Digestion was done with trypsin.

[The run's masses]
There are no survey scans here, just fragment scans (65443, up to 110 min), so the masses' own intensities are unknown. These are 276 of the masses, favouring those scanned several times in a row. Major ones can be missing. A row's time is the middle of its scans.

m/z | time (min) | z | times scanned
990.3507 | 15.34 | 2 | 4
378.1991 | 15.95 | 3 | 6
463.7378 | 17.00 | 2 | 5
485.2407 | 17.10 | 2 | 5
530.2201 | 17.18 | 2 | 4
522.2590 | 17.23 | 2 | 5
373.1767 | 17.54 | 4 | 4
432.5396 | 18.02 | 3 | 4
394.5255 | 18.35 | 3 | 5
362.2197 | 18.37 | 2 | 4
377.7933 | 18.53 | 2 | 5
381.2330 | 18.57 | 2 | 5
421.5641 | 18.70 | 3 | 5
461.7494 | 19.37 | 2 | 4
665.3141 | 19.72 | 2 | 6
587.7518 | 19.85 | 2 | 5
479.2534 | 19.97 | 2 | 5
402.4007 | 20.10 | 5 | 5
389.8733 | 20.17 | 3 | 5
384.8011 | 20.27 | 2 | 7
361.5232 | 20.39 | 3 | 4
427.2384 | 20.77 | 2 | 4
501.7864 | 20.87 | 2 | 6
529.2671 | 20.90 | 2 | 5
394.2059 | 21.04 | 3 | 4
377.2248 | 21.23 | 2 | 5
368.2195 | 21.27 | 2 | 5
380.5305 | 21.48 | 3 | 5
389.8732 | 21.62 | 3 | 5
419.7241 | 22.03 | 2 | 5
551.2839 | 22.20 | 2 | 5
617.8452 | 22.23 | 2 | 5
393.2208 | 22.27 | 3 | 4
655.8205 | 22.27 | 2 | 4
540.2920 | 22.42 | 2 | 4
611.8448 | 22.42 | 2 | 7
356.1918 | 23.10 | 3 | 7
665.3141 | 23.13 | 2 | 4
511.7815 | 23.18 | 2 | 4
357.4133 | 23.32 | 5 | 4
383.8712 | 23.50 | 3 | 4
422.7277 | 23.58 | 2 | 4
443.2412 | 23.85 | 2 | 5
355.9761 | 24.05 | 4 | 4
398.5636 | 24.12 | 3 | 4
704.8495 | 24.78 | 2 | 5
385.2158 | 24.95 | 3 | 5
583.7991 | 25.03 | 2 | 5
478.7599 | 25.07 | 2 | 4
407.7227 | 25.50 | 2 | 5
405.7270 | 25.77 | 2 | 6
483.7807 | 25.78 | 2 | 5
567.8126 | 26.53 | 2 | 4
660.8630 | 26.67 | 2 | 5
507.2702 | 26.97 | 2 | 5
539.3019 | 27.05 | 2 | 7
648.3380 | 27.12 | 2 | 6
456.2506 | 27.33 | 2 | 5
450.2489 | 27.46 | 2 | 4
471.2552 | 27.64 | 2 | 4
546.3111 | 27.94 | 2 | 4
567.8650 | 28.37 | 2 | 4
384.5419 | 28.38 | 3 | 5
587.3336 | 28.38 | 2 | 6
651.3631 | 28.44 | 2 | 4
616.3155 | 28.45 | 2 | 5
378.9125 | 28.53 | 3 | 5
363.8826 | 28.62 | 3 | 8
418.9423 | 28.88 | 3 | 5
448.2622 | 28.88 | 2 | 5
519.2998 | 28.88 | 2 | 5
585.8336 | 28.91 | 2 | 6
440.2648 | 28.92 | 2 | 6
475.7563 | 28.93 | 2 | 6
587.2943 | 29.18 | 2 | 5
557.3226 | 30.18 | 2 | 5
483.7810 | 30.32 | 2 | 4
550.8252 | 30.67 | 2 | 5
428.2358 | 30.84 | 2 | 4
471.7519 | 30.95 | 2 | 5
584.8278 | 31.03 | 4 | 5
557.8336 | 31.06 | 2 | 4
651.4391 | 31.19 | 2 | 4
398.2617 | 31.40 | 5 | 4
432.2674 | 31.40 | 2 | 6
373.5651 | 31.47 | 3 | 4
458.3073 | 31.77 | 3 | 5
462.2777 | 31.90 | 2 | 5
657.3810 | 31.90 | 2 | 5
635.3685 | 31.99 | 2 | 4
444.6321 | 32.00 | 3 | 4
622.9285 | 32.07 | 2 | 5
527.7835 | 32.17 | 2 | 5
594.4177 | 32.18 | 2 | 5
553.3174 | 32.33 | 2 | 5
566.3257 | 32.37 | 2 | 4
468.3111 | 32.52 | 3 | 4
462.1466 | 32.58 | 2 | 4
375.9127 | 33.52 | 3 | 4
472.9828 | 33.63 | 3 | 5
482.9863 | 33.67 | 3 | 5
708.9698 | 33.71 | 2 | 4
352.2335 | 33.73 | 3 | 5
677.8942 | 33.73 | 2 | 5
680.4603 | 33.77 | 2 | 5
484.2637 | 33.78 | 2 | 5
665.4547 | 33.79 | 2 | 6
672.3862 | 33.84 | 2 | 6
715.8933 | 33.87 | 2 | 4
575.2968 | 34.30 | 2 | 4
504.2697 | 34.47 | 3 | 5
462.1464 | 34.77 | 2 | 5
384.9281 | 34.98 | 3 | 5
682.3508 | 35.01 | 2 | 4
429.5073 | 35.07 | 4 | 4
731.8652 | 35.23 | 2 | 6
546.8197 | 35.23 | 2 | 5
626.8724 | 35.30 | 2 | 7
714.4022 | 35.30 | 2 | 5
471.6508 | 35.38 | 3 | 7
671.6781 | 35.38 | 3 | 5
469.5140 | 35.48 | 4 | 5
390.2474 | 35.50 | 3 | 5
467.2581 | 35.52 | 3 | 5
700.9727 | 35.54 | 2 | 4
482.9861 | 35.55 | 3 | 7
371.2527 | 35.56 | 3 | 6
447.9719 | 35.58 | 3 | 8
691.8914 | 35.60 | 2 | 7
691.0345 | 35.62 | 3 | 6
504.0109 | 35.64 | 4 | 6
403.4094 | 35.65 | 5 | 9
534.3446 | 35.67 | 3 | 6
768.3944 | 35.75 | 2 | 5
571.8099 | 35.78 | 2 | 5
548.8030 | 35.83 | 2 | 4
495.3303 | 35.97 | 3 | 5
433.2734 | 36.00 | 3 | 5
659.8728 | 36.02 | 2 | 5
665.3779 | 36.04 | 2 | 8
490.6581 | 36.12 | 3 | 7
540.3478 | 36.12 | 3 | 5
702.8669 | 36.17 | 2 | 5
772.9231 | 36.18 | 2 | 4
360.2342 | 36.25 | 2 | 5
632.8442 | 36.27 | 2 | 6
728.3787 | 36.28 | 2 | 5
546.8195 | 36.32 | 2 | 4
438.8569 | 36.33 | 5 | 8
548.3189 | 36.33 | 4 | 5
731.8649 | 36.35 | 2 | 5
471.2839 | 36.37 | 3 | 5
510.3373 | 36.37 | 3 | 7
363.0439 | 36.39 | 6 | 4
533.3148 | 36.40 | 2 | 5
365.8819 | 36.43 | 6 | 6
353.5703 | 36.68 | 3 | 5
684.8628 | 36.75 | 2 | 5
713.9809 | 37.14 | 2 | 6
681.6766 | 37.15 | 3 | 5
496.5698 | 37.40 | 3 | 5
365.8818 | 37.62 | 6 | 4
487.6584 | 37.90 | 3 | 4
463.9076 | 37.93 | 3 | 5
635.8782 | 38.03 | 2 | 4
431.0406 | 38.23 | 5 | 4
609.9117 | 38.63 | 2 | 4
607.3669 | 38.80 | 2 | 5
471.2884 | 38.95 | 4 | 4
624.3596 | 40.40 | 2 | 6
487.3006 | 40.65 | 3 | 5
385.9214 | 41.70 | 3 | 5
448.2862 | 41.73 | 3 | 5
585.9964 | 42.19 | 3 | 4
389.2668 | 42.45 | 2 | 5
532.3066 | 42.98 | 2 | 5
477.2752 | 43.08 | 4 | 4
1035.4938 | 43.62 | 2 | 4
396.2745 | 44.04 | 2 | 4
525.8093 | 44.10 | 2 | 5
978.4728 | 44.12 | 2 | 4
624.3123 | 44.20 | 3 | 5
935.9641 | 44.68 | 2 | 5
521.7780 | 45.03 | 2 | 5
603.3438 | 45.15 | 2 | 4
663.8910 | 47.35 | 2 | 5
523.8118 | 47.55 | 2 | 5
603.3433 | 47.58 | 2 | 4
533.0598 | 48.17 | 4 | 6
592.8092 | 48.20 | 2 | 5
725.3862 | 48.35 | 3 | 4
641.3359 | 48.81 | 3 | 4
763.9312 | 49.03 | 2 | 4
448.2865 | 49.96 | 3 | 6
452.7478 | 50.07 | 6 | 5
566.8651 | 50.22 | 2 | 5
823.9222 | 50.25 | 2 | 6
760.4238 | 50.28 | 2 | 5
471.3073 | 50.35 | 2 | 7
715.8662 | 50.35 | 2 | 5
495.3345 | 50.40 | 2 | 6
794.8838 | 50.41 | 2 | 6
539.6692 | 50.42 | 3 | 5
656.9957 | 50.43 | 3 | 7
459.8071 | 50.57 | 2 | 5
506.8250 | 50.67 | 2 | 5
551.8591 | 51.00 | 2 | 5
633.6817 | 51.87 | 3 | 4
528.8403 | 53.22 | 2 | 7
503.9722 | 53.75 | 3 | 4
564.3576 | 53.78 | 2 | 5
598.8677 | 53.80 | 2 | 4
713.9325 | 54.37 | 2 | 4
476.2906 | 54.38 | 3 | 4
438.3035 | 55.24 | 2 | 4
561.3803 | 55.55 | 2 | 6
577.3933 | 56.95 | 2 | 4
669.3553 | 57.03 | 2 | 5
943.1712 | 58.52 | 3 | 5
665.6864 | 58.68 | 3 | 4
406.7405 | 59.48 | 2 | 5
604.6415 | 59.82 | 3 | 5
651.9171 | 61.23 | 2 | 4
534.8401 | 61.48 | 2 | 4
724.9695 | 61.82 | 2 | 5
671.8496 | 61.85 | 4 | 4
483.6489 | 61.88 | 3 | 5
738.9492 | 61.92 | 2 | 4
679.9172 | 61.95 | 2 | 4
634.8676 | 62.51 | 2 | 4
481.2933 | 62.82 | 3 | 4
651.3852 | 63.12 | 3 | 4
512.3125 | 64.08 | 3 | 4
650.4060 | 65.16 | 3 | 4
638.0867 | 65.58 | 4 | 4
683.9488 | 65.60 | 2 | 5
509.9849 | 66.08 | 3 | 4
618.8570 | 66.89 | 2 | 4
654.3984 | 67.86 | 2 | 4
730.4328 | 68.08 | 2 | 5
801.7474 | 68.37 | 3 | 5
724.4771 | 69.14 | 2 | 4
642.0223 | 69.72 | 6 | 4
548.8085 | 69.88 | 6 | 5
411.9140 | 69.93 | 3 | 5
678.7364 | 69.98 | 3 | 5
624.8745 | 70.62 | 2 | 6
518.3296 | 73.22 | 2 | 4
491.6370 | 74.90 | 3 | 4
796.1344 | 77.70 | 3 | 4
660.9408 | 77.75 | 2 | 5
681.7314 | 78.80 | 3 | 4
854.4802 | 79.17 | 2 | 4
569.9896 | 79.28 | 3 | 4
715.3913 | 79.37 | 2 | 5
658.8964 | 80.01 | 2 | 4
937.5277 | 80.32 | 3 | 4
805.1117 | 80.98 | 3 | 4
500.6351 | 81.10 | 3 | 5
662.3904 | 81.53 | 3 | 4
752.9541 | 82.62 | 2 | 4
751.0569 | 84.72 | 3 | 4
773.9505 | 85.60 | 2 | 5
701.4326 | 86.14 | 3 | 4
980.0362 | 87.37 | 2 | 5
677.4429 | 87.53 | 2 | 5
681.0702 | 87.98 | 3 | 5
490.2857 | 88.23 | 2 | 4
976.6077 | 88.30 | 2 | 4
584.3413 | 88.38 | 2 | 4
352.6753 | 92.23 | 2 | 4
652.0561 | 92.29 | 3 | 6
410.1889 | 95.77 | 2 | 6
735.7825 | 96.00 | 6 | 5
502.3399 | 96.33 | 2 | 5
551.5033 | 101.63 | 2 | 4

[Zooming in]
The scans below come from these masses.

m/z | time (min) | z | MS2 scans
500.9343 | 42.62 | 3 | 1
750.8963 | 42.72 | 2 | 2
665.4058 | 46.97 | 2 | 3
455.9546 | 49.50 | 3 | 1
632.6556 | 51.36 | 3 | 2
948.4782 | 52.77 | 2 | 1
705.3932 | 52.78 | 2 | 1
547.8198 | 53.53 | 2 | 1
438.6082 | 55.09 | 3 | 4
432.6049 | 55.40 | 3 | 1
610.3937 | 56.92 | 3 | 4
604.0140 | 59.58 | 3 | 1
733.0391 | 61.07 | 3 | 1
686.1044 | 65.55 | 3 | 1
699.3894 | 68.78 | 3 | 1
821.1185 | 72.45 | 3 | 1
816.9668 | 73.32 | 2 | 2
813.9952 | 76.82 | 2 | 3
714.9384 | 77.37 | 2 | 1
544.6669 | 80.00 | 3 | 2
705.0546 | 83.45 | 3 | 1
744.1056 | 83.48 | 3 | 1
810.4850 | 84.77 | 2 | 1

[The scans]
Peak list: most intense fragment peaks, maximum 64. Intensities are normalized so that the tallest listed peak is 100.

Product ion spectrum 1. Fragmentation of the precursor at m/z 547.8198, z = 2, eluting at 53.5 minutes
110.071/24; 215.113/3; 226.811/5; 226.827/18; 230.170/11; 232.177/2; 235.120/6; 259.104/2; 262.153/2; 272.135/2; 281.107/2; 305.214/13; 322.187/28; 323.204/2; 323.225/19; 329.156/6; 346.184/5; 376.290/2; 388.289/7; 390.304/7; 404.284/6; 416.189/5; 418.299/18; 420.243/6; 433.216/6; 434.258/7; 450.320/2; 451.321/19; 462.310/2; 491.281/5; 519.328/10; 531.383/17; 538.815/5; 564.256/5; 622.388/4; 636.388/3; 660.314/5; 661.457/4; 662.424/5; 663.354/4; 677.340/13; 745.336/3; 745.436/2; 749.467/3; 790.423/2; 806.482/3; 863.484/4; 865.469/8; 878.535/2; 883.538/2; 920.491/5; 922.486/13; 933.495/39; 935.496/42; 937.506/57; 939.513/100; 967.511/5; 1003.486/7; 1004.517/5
Shortlist:
1. (tmtpro)-ILMSGGGR: very strong, 99%
Peak assignments:
* 418.299 = b1+
* 531.383 = b2+
* 305.214 = intact tag
* 677.340 = y7+
* 390.304 = a1+
* 433.216 = y5+
* 329.156 = y4-NH3+
* 416.189 = y5-NH3+
* 662.424 = b3+
* 660.314 = y7-NH3+
* 564.256 = y6+
* 538.815 = prec-H2O++
* 346.184 = y4+
* 215.113 = y2-NH3+
* 806.482 = b5+
* 272.135 = y3-NH3+

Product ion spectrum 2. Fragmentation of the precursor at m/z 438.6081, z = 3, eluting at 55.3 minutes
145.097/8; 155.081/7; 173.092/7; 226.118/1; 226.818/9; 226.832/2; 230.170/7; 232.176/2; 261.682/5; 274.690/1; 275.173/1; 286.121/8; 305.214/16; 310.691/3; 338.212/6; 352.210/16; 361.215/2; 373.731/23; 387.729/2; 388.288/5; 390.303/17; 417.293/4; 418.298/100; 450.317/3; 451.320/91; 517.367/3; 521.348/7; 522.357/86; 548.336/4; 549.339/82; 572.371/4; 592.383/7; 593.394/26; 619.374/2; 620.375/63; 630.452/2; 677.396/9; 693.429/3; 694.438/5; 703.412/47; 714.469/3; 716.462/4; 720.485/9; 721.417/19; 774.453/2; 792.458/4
Shortlist:
1. (tmtpro)-IMATAAK(tmtpro): very strong, 99%
Peak assignments:
* 418.298 = b1+
* 451.320 = y1+
* 522.357 = y2+
* 549.339 = b2+
* 620.375 = b3+
* 703.412 = b4-H2O+
* 593.394 = y3+
* 721.417 = b4+
* 390.303 = a1+
* 305.214 = intact tag
* 145.097 = int AT-CO
* 173.092 = int AT
* 155.081 = int AT-H2O
* 521.348 = a2+
* 592.383 = a3+
* 694.438 = y4+
* 261.682 = y2++
* 792.458 = b5+
* 693.429 = a4+
* 774.453 = b5-H2O+

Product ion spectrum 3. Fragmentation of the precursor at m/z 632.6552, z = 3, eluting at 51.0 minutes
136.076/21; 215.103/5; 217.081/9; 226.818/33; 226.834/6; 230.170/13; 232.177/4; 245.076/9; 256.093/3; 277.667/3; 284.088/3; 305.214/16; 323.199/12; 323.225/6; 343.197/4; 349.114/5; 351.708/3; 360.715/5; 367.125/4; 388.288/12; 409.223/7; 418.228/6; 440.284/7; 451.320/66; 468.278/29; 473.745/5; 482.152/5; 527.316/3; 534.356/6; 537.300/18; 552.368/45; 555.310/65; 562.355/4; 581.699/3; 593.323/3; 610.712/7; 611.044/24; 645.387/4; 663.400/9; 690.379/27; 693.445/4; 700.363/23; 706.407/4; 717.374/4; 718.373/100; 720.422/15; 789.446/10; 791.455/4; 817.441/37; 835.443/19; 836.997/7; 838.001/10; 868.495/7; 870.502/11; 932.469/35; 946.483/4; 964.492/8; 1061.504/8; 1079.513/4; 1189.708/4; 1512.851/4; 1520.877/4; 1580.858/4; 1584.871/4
Shortlist:
1. (tmtpro)-YSYVDEN(-nh3)GETK(tmtpro): moderate, 75%
Peak assignments:
* 718.373 = b3+
* 451.320 = y1+
* 555.310 = b2+
* 552.368 = y2+
* 817.441 = b4+
* 932.469 = b5+
* 468.278 = b1+
* 690.379 = a3+
* 700.363 = b3-H2O+
* 136.076 = immonium Y
* 835.443 = y5+
* 537.300 = b2-H2O+
* 305.214 = intact tag
* 720.422 = y4-H2O+
* 789.446 = a4+
* 663.400 = y3-H2O+
* 245.076 = int DE
* 217.081 = int DE-CO
* 1061.504 = b6+
* 964.492 = y6+
* 409.223 = y5-H2O++
* 440.284 = a1+
* 418.228 = y5++
* 534.356 = y2-H2O+
* 360.715 = y4-H2O++
* 215.103 = int VD
* 473.745 = y6-H2O++
* 1079.513 = y7+
* 946.483 = y6-H2O+
* 527.316 = a2+
* 284.088 = int EN(-nh3)G

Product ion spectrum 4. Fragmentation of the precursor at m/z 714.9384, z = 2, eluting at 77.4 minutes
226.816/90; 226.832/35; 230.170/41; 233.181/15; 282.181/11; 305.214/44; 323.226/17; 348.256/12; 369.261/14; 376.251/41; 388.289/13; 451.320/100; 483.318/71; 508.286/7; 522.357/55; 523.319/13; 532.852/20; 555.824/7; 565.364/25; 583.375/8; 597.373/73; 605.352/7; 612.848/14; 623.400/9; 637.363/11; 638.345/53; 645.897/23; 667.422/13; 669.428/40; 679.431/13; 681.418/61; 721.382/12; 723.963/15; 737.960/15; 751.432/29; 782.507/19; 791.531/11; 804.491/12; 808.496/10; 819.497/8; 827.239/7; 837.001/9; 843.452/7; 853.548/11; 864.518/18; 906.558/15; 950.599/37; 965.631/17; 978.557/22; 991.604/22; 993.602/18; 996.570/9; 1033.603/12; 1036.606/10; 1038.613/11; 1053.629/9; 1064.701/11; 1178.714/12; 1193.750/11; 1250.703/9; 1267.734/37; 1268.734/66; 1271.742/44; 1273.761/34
Shortlist:
1. (tmtpro)-AFN(deam)LLNK(tmtpro): very strong, 99%
Peak assignments:
* 451.320 = y1+
* 638.345 = b3+
* 305.214 = intact tag
* 376.251 = b1+
* 751.432 = b4+
* 565.364 = y2+
* 978.557 = b6+
* 864.518 = b5+
* 906.558 = y5+
* 523.319 = b2+
* 348.256 = a1+
* 791.531 = y4+
* 1036.606 = y6-NH3+
* 1053.629 = y6+

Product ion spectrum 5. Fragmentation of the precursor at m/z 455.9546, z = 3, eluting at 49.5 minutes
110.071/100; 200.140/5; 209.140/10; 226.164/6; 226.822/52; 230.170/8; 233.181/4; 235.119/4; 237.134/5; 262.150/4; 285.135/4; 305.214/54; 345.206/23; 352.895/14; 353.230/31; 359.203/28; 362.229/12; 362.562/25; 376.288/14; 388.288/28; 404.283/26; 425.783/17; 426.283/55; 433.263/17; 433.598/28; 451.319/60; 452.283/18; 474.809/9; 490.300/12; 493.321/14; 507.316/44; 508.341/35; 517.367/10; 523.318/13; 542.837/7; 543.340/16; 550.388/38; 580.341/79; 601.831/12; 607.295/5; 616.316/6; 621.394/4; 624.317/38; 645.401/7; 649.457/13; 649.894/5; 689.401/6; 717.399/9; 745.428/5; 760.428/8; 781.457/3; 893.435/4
Shortlist:
1. (tmtpro)-FAGHVVK(tmtpro): very strong, 98%
Peak assignments:
* 110.071 = immonium H
* 580.341 = b3+
* 451.319 = y1+
* 305.214 = intact tag
* 550.388 = y2+
* 359.203 = b4++
* 452.283 = b1+
* 523.318 = b2+
* 649.457 = y3+
* 717.399 = b4+
* 226.164 = y1++
* 689.401 = a4+

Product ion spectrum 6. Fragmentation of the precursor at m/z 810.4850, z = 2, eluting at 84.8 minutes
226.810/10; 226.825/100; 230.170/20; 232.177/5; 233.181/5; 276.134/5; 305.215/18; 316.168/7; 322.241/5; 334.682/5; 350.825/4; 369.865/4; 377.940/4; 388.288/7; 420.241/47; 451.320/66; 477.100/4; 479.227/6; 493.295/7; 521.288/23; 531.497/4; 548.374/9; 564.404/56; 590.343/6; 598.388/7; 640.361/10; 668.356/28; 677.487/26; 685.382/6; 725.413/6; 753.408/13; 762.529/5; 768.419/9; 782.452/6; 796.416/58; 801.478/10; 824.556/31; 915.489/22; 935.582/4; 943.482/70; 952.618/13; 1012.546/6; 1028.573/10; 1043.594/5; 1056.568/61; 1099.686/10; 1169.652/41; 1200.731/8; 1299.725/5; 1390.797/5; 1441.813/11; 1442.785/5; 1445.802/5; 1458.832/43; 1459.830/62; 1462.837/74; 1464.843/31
Shortlist:
1. (tmtpro)-DTFQFILK(tmtpro): very strong, 99%
Peak assignments:
* 943.482 = b5+
* 451.320 = y1+
* 1056.568 = b6+
* 796.416 = b4+
* 564.404 = y2+
* 420.241 = b1+
* 1169.652 = b7+
* 824.556 = y4+
* 668.356 = b3+
* 677.487 = y3+
* 521.288 = b2+
* 915.489 = a5+
* 305.215 = intact tag
* 952.618 = y5+
* 640.361 = a3+
* 1028.573 = a6+
* 801.478 = prec-H2O++
* 1099.686 = y6+
* 768.419 = a4+
* 1200.731 = y7+
* 493.295 = a2+
* 276.134 = int FQ
* 935.582 = y5-NH3+

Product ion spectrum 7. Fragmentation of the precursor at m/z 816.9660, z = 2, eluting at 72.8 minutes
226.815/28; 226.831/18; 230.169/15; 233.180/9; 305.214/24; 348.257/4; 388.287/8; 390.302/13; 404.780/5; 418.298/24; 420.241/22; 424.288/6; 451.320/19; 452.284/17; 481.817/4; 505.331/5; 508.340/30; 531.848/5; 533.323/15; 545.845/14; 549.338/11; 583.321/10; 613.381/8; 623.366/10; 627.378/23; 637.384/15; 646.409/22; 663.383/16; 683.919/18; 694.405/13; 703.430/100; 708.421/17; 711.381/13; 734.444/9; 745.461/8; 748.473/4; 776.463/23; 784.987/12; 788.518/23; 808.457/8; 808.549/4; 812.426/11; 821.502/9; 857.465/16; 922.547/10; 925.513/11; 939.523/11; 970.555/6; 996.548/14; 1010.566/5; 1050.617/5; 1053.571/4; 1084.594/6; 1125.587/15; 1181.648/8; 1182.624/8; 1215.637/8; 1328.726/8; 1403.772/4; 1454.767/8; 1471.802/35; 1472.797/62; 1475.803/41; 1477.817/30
Shortlist:
1. (tmtpro)-IMNLYADGK(tmtpro): very strong, 99%
Peak assignments:
* 508.340 = y2+
* 305.214 = intact tag
* 418.298 = b1+
* 776.463 = b4+
* 451.320 = y1+
* 857.465 = y5+
* 663.383 = b3+
* 1125.587 = b7+
* 694.405 = y4+
* 390.302 = a1+
* 549.338 = b2+
* 939.523 = b5+
* 623.366 = y3+
* 1182.624 = b8+
* 808.457 = prec-NH3++
* 1215.637 = y8+
* 970.555 = y6+
* 1084.594 = y7+
* 1010.566 = b6+
* 748.473 = a4+

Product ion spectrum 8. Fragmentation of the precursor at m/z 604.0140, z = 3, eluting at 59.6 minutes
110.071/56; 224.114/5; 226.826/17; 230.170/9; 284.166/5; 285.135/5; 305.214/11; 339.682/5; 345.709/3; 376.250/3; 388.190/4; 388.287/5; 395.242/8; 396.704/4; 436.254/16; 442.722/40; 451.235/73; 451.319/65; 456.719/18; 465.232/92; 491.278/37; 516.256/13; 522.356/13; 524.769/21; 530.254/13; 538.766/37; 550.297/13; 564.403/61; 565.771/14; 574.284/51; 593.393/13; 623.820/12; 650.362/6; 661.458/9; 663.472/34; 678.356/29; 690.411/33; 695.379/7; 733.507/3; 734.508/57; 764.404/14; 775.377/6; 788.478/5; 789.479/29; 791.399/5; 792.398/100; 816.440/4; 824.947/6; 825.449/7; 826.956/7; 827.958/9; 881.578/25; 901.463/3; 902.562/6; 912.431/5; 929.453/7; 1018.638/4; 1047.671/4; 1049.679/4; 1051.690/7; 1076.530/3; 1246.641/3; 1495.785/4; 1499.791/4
Shortlist:
1. (tmtpro)-MNQNHFAVLK(tmtpro): very strong, 99%
Peak assignments:
* 792.398 = b4+
* 465.232 = b5++
* 451.319 = y1+
* 564.403 = y2+
* 734.508 = y4+
* 110.071 = immonium H
* 574.284 = b7++
* 538.766 = b6++
* 663.472 = y3+
* 678.356 = b3+
* 881.578 = y5+
* 456.719 = b5-NH3++
* 436.254 = b1+
* 764.404 = a4+
* 565.771 = b7-NH3++
* 550.297 = b2+
* 530.254 = b6-NH3++
* 623.820 = b8++
* 305.214 = intact tag
* 929.453 = b5+
* 650.362 = a3+
* 775.377 = b4-NH3+
* 912.431 = b5-NH3+
* 285.135 = int HF
* 1018.638 = y6+
* 1076.530 = b6+
* 901.463 = a5+
* 1246.641 = b8+

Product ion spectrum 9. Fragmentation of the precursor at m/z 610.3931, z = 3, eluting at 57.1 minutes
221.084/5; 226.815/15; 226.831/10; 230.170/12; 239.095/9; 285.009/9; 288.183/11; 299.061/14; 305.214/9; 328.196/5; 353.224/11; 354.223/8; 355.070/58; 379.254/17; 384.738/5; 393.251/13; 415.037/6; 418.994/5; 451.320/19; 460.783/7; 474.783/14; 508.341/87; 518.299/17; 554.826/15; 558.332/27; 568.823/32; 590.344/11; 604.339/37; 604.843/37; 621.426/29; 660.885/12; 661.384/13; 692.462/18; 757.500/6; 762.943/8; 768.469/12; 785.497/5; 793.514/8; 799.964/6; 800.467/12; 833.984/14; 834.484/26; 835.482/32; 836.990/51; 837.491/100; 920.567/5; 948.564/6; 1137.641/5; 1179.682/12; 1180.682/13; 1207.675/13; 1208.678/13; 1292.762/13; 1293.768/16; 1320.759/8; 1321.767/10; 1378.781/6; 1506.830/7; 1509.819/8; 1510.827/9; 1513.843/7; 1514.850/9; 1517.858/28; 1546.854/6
Shortlist: unknown
A peptide near this m/z would explain some peaks: (tmtpro)-RNPLYSTAIGK(tmtpro) [z=3] - y1+ 451.320, y2+ 508.341, y3+ 621.426, y4+ 692.462, b4+ 785.497, y5+ 793.514, b5+ 948.564, b8+ 1207.675, b9+ 1320.759

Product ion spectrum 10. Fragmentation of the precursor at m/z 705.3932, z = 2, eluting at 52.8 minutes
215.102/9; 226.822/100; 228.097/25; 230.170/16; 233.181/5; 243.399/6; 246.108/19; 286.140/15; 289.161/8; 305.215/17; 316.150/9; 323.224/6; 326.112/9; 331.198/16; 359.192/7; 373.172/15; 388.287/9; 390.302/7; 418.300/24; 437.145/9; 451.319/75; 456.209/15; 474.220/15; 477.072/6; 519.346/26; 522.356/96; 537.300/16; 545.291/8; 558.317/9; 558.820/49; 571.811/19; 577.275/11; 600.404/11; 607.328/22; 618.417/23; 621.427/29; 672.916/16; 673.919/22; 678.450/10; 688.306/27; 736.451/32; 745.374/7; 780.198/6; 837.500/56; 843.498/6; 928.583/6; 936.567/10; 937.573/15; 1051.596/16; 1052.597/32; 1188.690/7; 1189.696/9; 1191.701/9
Shortlist:
1. TSGIDVTDVAK(tmtpro): very strong, 99%
Peak assignments:
* 522.356 = y2+
* 451.319 = y1+
* 837.500 = y5+
* 736.451 = y4+
* 621.427 = y3+
* 228.097 = b3-H2O+
* 246.108 = b3+
* 305.215 = intact tag
* 1051.596 = y7+
* 331.198 = a4+
* 286.140 = int GID
* 456.209 = b5-H2O+
* 373.172 = int SGID
* 474.220 = b5+
* 936.567 = y6+
* 316.150 = int DVT
* 359.192 = b4+

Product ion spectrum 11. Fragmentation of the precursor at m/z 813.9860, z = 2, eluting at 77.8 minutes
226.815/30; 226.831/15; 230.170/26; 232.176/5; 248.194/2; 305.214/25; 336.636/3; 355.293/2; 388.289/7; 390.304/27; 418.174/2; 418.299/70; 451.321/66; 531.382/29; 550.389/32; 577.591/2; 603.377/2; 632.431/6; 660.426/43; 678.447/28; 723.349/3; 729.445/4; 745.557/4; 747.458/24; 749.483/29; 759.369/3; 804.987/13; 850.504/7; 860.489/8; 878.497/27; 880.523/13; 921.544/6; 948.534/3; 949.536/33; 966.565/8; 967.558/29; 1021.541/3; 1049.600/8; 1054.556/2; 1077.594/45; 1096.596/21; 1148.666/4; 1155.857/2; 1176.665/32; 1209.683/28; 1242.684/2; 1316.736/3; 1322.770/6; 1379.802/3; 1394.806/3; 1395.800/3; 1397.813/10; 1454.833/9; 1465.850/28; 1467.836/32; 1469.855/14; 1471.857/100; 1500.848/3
Shortlist:
1. (tmtpro)-ILESMAQVK(tmtpro): strong, 90%
Peak assignments:
* 418.299 = b1+
* 451.321 = y1+
* 1077.594 = b7+
* 660.426 = b3+
* 949.536 = b6+
* 550.389 = y2+
* 1176.665 = b8+
* 749.483 = y4+
* 531.382 = b2+
* 967.558 = y6+
* 1209.683 = y8+
* 678.447 = y3+
* 390.304 = a1+
* 878.497 = b5+
* 305.214 = intact tag
* 747.458 = b4+
* 1096.596 = y7+
* 804.987 = prec-H2O++
* 880.523 = y5+
* 1049.600 = a7+
* 860.489 = b5-H2O+
* 850.504 = a5+
* 632.431 = a3+
* 921.544 = a6+
* 729.445 = b4-H2O+
* 1148.666 = a8+
* 418.174 = int SMAQ

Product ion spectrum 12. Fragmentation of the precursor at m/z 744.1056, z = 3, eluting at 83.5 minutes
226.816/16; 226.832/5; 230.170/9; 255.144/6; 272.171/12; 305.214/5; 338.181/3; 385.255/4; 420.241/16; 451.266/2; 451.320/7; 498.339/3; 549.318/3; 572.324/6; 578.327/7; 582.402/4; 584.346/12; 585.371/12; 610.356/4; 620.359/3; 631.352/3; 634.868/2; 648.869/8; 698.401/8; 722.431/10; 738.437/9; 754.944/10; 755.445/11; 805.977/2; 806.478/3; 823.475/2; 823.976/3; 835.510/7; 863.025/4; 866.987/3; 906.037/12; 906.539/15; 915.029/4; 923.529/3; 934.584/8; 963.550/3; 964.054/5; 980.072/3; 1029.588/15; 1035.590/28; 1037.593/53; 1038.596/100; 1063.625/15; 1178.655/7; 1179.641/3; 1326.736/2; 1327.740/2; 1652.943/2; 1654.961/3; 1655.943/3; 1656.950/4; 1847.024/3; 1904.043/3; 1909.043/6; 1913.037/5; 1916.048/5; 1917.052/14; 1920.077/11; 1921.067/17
Shortlist:
1. (tmtpro)-DSLK(tmtpro)DEVLHSLLPR: very strong, 99%
Peak assignments:
* 420.241 = b1+
* 1063.625 = y9+
* 906.539 = y13++ isotope
* 584.346 = b5++
* 272.171 = y2+
* 585.371 = y5+
* 906.037 = y13++
* 755.445 = b8++ isotope
* 754.944 = b8++
* 722.431 = y6+
* 738.437 = prec-NH3+++
* 648.869 = b6++
* 698.401 = b7++
* 934.584 = y8+
* 835.510 = y7+
* 1178.655 = y10+
* 255.144 = y2-NH3+
* 305.214 = intact tag
* 385.255 = y3+
* 620.359 = b3+
* 823.976 = b9++ isotope
* 866.987 = b10++
* 980.072 = b12++
* 923.529 = b11++
* 498.339 = y4+
* 338.181 = int LHS
* 806.478 = y11++ isotope
* 823.475 = b9++
* 805.977 = y11++
* 451.266 = int LHSL

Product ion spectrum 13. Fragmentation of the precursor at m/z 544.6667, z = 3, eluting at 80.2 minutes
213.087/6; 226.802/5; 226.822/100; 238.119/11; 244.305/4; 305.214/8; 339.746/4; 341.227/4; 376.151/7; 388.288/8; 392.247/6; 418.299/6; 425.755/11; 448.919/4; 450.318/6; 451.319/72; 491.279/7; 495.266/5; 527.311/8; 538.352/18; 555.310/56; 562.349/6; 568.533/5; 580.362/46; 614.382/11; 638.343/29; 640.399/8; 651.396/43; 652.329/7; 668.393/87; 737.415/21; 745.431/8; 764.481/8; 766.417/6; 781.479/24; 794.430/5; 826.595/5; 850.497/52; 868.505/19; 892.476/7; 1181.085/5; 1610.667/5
Shortlist:
1. (tmtpro)-SYILSLAEK(tmtpro): very strong, 99%
Peak assignments:
* 668.393 = b3+
* 451.319 = y1+
* 555.310 = b2+
* 850.497 = b5-H2O+
* 580.362 = y2+
* 651.396 = y3+
* 781.479 = b4+
* 868.505 = b5+
* 764.481 = y4+
* 527.311 = a2+
* 305.214 = intact tag
* 640.399 = a3+
* 562.349 = y2-H2O+
* 392.247 = b1+

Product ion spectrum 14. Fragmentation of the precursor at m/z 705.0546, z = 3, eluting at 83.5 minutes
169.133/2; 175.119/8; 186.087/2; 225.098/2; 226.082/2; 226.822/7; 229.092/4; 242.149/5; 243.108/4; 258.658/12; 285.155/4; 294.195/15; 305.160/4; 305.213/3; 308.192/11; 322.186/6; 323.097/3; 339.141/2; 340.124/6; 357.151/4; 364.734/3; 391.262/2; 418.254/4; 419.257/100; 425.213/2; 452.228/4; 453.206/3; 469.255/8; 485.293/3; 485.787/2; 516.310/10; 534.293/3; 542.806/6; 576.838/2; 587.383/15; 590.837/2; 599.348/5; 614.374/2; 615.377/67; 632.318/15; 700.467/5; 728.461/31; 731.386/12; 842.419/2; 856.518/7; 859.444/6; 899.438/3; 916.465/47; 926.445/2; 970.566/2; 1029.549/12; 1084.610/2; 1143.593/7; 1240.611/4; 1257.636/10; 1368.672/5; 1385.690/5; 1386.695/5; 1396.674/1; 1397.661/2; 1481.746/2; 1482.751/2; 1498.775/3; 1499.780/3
Shortlist:
1. (tmtpro)-NPVIQNNLGQVYFFR: very strong, 99%
Peak assignments:
* 419.257 = b1+
* 615.377 = b3+
* 916.465 = y7+
* 728.461 = b4+
* 632.318 = y4+
* 587.383 = a3+
* 731.386 = y5+
* 1029.549 = y8+
* 1257.636 = y10+
* 516.310 = b2+
* 469.255 = y3+
* 175.119 = y1+
* 1143.593 = y9+
* 856.518 = b5+
* 859.444 = y6+
* 322.186 = y2+
* 1386.695 = y11+ isotope
* 1385.690 = y11+
* 1368.672 = y11-NH3+
* 242.149 = int IQ
* 700.467 = a4+
* 285.155 = int NLG
* 305.160 = y2-NH3+
* 357.151 = int QNN
* 243.108 = int QN
* 229.092 = int NN
* 1240.611 = y10-NH3+
* 452.228 = y3-NH3+
* 1499.780 = y12+ isotope
* 899.438 = y7-NH3+
* 1498.775 = y12+
* 305.213 = intact tag
* 186.087 = int GQ
* 391.262 = a1+
* 970.566 = b6+
* 1482.751 = y12-NH3+ isotope
* 1481.746 = y12-NH3+
* 842.419 = y6-NH3+
* 1084.610 = b7+

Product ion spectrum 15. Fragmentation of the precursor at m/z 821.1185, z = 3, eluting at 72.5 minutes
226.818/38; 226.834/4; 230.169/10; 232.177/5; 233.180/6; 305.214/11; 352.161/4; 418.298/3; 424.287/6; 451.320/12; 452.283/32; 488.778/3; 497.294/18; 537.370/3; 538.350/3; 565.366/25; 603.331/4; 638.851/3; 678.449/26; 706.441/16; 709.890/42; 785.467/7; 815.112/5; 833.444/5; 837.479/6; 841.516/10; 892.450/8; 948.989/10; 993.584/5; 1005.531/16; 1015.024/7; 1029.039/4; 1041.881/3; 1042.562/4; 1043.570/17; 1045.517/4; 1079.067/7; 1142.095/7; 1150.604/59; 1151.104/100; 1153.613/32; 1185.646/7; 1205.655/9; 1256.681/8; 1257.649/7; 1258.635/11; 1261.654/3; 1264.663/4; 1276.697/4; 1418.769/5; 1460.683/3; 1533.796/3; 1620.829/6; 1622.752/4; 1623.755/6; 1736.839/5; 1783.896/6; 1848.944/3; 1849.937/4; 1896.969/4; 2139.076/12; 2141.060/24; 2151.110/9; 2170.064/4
Shortlist:
1. (tmtpro)-FIIYSDAAAPDRMPASK(tmtpro): very strong, 99%
Peak assignments:
* 709.890 = y11++
* 452.283 = b1+
* 678.449 = b3+
* 565.366 = b2+
* 497.294 = y6++
* 1043.570 = b6+
* 1005.531 = y16++
* 706.441 = y4+
* 451.320 = y1+
* 305.214 = intact tag
* 841.516 = b4+
* 948.989 = y15++
* 1205.655 = y8+
* 892.450 = y14++
* 1256.681 = b9+
* 1185.646 = b8+
* 424.287 = a1+
* 837.479 = y5+
* 1783.896 = y14+
* 1620.829 = y13+
* 993.584 = y6+
* 815.112 = prec-H2O+++
* 1418.769 = y11+
* 603.331 = y8++
* 1276.697 = y9+
* 1896.969 = y15+
* 537.370 = a2+
* 538.350 = y2+
* 638.851 = y9++
* 1533.796 = y12+
* 488.778 = y6-NH3++

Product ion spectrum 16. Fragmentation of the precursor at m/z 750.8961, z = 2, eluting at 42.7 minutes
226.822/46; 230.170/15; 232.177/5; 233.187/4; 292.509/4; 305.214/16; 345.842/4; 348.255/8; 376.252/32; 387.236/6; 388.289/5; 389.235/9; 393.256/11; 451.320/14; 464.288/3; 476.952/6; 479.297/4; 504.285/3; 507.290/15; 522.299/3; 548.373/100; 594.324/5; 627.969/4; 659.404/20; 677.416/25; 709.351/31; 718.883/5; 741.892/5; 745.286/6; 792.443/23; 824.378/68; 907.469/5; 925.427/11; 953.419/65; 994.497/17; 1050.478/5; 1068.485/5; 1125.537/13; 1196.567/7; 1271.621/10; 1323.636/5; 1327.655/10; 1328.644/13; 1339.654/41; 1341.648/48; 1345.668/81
Shortlist:
1. (tmtpro)-AMSDDEPK(tmtpro): very strong, 99%
Peak assignments:
* 548.373 = y2+
* 824.378 = b5+
* 953.419 = b6+
* 376.252 = b1+
* 709.351 = b4+
* 677.416 = y3+
* 792.443 = y4+
* 659.404 = y3-H2O+
* 994.497 = y6+
* 305.214 = intact tag
* 507.290 = b2+
* 451.320 = y1+
* 1125.537 = y7+
* 925.427 = a6+
* 348.255 = a1+
* 741.892 = prec-H2O++
* 907.469 = y5+
* 1050.478 = b7+
* 594.324 = b3+
* 479.297 = a2+

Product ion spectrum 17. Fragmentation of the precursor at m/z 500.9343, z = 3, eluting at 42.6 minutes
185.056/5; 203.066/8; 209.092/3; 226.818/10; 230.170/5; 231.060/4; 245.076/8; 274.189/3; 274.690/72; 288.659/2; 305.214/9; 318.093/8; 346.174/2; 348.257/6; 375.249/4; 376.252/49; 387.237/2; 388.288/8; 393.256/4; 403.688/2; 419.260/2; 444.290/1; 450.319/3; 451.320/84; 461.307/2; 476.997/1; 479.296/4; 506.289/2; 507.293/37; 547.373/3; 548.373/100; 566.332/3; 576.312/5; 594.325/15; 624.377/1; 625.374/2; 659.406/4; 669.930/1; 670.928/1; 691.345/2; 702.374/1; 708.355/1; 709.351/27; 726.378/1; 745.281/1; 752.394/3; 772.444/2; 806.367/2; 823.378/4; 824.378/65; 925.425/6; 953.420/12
Same neutral mass as scan 16, at another charge and at about the same time. The peaks in common include that scan's b1+, b2+, b3+, b4+, b5+, b6+, y1+ and y2+.
Shortlist:
1. (tmtpro)-AMSDDEPK(tmtpro): very strong, 99%
Peak assignments:
* 548.373 = y2+
* 451.320 = y1+
* 274.690 = y2++
* 824.378 = b5+
* 376.252 = b1+
* 507.293 = b2+
* 709.351 = b4+
* 594.325 = b3+
* 953.420 = b6+
* 305.214 = intact tag
* 203.066 = int SD
* 318.093 = int SDD
* 245.076 = int DE
* 925.425 = a6+
* 348.257 = a1+
* 185.056 = int SD-H2O
* 576.312 = b3-H2O+
* 479.296 = a2+
* 231.060 = int DD
* 659.406 = y3-H2O+
* 566.332 = a3+
* 806.367 = b5-H2O+
* 691.345 = b4-H2O+

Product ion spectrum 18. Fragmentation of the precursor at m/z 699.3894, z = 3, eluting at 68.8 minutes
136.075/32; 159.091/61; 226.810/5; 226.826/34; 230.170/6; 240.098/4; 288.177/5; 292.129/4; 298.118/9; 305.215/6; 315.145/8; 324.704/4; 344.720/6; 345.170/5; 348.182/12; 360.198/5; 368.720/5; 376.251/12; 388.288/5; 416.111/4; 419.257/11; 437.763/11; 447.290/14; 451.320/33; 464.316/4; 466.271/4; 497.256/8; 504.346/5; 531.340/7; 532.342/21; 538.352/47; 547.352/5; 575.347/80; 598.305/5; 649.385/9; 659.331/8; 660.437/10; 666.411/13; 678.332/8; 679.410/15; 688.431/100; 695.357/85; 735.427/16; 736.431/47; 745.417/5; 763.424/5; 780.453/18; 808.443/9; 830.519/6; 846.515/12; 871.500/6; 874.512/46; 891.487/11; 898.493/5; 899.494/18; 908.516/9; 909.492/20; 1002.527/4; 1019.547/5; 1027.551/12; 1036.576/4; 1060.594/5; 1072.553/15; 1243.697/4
Shortlist:
1. (tmtpro)-AAQIWWQQNQSK(tmtpro): very strong, 99%
Peak assignments:
* 688.431 = b4+
* 575.347 = b3+
* 159.091 = immonium W
* 538.352 = y2+
* 874.512 = b5+
* 451.320 = y1+
* 780.453 = y4+
* 447.290 = b2+
* 666.411 = y3+
* 376.251 = b1+
* 846.515 = a5+
* 891.487 = y5-NH3+
* 660.437 = a4+
* 649.385 = y3-NH3+
* 908.516 = y5+
* 315.145 = int WQ
* 305.215 = intact tag
* 547.352 = a3+
* 1019.547 = y6-NH3+
* 1060.594 = b6+
* 763.424 = y4-NH3+
* 324.704 = y3-H2O++
* 1036.576 = y6+
Probable second peptide in the scan: (tmtpro)-NIFGYQYTIPTHQGR [z=3] - y3+ 360.198, y4+ 497.256, b2+ 532.342, y5+ 598.305, b3+ 679.410, y6+ 695.357, b4+ 736.431, y7+ 808.443, b5+ 899.494, y8+ 909.492, b6+ 1027.551, y9+ 1072.553

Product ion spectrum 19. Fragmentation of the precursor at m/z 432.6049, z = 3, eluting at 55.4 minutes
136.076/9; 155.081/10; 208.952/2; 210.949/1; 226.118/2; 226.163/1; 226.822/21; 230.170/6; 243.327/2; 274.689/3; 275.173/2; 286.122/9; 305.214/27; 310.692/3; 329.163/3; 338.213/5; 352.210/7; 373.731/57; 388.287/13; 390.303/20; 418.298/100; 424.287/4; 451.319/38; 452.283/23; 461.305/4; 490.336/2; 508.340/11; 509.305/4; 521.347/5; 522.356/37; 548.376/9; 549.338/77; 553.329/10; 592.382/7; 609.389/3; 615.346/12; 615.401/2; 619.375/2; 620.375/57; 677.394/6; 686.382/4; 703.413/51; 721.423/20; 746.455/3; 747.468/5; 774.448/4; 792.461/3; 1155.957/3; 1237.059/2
Relative to scan 2, this peptide measures about 18.01 Da lighter. The peaks in common include that scan's b1+, b2+, b3+, y1+ and y2+. Moved by the same mass: that scan's b4+ to 703.413, b5+ to 774.448.
Shortlist:
1. (tmtpro)-IMAT(-h2o)AAK(tmtpro): strong, 85%
Peak assignments:
* 418.298 = b1+
* 549.338 = b2+
* 620.375 = b3+
* 703.413 = b4+
* 451.319 = y1+
* 522.356 = y2+
* 305.214 = intact tag
* 390.303 = a1+
* 155.081 = int AT(-h2o)
* 286.122 = int MAT(-h2o)
* 592.382 = a3+
* 747.468 = y5+
* 521.347 = a2+
* 774.448 = b5+
* 746.455 = a5+
* 226.118 = int AT(-h2o)A
* 226.163 = y1++

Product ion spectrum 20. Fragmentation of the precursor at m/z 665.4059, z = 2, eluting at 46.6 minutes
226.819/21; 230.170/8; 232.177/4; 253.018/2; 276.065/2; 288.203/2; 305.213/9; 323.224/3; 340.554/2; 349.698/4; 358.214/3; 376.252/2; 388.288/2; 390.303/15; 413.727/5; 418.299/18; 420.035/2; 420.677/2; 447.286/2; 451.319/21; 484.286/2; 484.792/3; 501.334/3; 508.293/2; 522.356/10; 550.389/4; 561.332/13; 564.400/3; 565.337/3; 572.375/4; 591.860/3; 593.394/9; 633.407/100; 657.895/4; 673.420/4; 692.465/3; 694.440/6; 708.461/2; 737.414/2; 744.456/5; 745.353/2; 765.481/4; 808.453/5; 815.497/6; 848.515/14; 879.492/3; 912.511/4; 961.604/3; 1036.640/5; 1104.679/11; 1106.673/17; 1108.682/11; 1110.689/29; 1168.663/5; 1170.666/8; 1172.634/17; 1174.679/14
Compared with scan 2, the neutral mass is about 15.99 Da heavier. The peaks in common include scan 2's b1+, y1+, y2+, y3+ and y4+. Moved by the same mass: scan 2's b2+ to 565.337, b4+ to 737.414, b5+ to 808.453.
Shortlist:
1. (tmtpro)-IM(ox)ATAAK(tmtpro): very strong, 99%
Peak assignments:
* 633.407 = prec-CH4SO++
* 451.319 = y1+
* 418.299 = b1+
* 390.303 = a1+
* 848.515 = y6-CH4SO+
* 522.356 = y2+
* 305.213 = intact tag
* 593.394 = y3+
* 694.440 = y4+
* 815.497 = b6-CH4SO+
* 808.453 = b5+
* 744.456 = b5-CH4SO+
* 572.375 = b3-CH4SO+
* 673.420 = b4-CH4SO+
* 912.511 = y6+
* 765.481 = y5+
* 879.492 = b6+
* 501.334 = b2-CH4SO+
* 565.337 = b2+
* 737.414 = b4+

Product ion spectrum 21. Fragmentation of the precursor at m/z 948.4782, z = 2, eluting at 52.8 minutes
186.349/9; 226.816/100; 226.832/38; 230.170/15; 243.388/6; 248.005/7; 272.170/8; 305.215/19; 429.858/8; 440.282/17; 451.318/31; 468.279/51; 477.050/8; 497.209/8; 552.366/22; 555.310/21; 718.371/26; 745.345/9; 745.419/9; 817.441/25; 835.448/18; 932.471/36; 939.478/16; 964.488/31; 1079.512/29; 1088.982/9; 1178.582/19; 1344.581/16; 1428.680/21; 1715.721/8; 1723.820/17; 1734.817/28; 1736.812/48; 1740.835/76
Shortlist:
1. (tmtpro)-YSYVDEN(-nh3)GETK(tmtpro): moderate, 70%
Peak assignments:
* 468.279 = b1+
* 932.471 = b5+
* 964.488 = y6+
* 451.318 = y1+
* 1079.512 = y7+
* 718.371 = b3+
* 817.441 = b4+
* 552.366 = y2+
* 1428.680 = y10+
* 555.310 = b2+
* 1178.582 = y8+
* 305.215 = intact tag
* 835.448 = y5+
* 440.282 = a1+
* 939.478 = prec-H2O++
* 1344.581 = b9+

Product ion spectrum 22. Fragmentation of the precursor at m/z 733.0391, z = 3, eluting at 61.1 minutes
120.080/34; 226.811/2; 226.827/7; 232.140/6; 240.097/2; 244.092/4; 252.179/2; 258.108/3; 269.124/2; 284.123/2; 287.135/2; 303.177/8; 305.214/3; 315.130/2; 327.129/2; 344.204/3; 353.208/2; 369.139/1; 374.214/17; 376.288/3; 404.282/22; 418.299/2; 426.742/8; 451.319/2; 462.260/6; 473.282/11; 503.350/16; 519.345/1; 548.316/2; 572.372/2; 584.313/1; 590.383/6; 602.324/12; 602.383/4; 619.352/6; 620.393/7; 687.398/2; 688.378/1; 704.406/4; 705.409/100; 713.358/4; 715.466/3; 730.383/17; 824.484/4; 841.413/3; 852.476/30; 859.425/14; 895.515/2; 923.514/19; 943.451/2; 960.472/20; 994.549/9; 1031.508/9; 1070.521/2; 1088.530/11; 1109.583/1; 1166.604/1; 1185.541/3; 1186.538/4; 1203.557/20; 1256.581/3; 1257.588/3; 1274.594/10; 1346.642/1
Shortlist:
1. (tmtpro)-VVSDFAAN(deam)GATEQEVAAGR: very strong, 99%
Peak assignments:
* 705.409 = b4+
* 120.080 = immonium F
* 852.476 = b5+
* 404.282 = b1+
* 960.472 = y9+
* 1203.557 = y12+
* 923.514 = b6+
* 730.383 = y7+
* 374.214 = y4+
* 503.350 = b2+
* 859.425 = y8+
* 602.324 = y6+
* 1088.530 = y11+
* 473.282 = y5+
* 1274.594 = y13+
* 994.549 = b7+
* 1031.508 = y10+
* 303.177 = y3+
* 232.140 = y2+
* 590.383 = b3+
* 1186.538 = y12-NH3+
* 244.092 = int AN(deam)G
* 713.358 = y7-NH3+
* 824.484 = a5+
* 376.288 = a1+
* 258.108 = int EQ
* 1185.541 = y12-H2O+
* 1257.588 = y13-H2O+ isotope
* 1256.581 = y13-H2O+
* 841.413 = y8-H2O+
* 305.214 = intact tag
* 572.372 = b3-H2O+
* 895.515 = a6+
* 315.130 = int AAN(deam)G
* 687.398 = b4-H2O+
* 240.097 = int EQ-H2O
* 1070.521 = y11-H2O+
* 943.451 = y9-NH3+
* 584.313 = y6-H2O+
* 1109.583 = b8+
* 1166.604 = b9+

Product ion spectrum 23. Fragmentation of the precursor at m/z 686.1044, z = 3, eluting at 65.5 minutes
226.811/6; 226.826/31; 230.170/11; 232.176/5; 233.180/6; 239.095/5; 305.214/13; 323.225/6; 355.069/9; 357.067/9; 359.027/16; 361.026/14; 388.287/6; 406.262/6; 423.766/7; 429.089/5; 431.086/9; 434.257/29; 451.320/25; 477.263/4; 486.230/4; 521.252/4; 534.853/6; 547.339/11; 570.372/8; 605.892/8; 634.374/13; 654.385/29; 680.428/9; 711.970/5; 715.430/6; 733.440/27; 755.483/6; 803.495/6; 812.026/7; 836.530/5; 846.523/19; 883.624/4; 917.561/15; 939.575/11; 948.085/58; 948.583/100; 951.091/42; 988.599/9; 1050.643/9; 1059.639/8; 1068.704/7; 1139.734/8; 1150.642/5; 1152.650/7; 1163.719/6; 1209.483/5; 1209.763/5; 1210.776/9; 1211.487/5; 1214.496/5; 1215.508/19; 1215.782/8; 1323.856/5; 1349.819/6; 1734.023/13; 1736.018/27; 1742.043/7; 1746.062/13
Shortlist:
1. (tmtpro)-EISVLAAANK(tmtpro)K(tmtpro): very strong, 99%
Peak assignments:
* 434.257 = b1+
* 733.440 = b4+
* 451.320 = y1+
* 846.523 = b5+
* 917.561 = b6+
* 305.214 = intact tag
* 634.374 = b3+
* 547.339 = b2+
* 1210.776 = y6+
* 680.428 = prec-NH3+++
* 988.599 = b7+
* 1139.734 = y5+
* 570.372 = y5++
* 1059.639 = b8+
* 605.892 = y6++
* 812.026 = y10++
* 1068.704 = y4+
* 406.262 = a1+
* 803.495 = b10++
* 534.853 = y4++
* 755.483 = y9++
* 715.430 = b4-H2O+
* 1323.856 = y7+
* 711.970 = y8++
* 883.624 = y2+

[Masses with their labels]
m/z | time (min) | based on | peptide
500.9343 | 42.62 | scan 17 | (tmtpro)-AMSDDEPK(tmtpro)
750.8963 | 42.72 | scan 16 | (tmtpro)-AMSDDEPK(tmtpro)
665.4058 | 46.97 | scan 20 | (tmtpro)-IM(ox)ATAAK(tmtpro)
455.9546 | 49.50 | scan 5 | (tmtpro)-FAGHVVK(tmtpro)
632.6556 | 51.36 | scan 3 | (tmtpro)-YSYVDEN(-nh3)GETK(tmtpro) (uncertain)
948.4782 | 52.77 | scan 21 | (tmtpro)-YSYVDEN(-nh3)GETK(tmtpro) (uncertain)
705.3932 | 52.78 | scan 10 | TSGIDVTDVAK(tmtpro)
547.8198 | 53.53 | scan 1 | (tmtpro)-ILMSGGGR
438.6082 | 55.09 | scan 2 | (tmtpro)-IMATAAK(tmtpro)
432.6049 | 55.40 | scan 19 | (tmtpro)-IMAT(-h2o)AAK(tmtpro)
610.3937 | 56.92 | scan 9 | not assigned
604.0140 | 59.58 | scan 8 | (tmtpro)-MNQNHFAVLK(tmtpro)
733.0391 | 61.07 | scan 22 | (tmtpro)-VVSDFAAN(deam)GATEQEVAAGR
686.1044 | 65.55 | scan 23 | (tmtpro)-EISVLAAANK(tmtpro)K(tmtpro)
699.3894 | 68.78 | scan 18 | (tmtpro)-AAQIWWQQNQSK(tmtpro)
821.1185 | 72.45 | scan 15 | (tmtpro)-FIIYSDAAAPDRMPASK(tmtpro)
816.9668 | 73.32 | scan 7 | (tmtpro)-IMNLYADGK(tmtpro)
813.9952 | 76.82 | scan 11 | (tmtpro)-ILESMAQVK(tmtpro)
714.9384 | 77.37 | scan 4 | (tmtpro)-AFN(deam)LLNK(tmtpro)
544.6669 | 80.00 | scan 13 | (tmtpro)-SYILSLAEK(tmtpro)
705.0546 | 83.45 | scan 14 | (tmtpro)-NPVIQNNLGQVYFFR
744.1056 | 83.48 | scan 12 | (tmtpro)-DSLK(tmtpro)DEVLHSLLPR
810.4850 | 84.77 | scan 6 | (tmtpro)-DTFQFILK(tmtpro)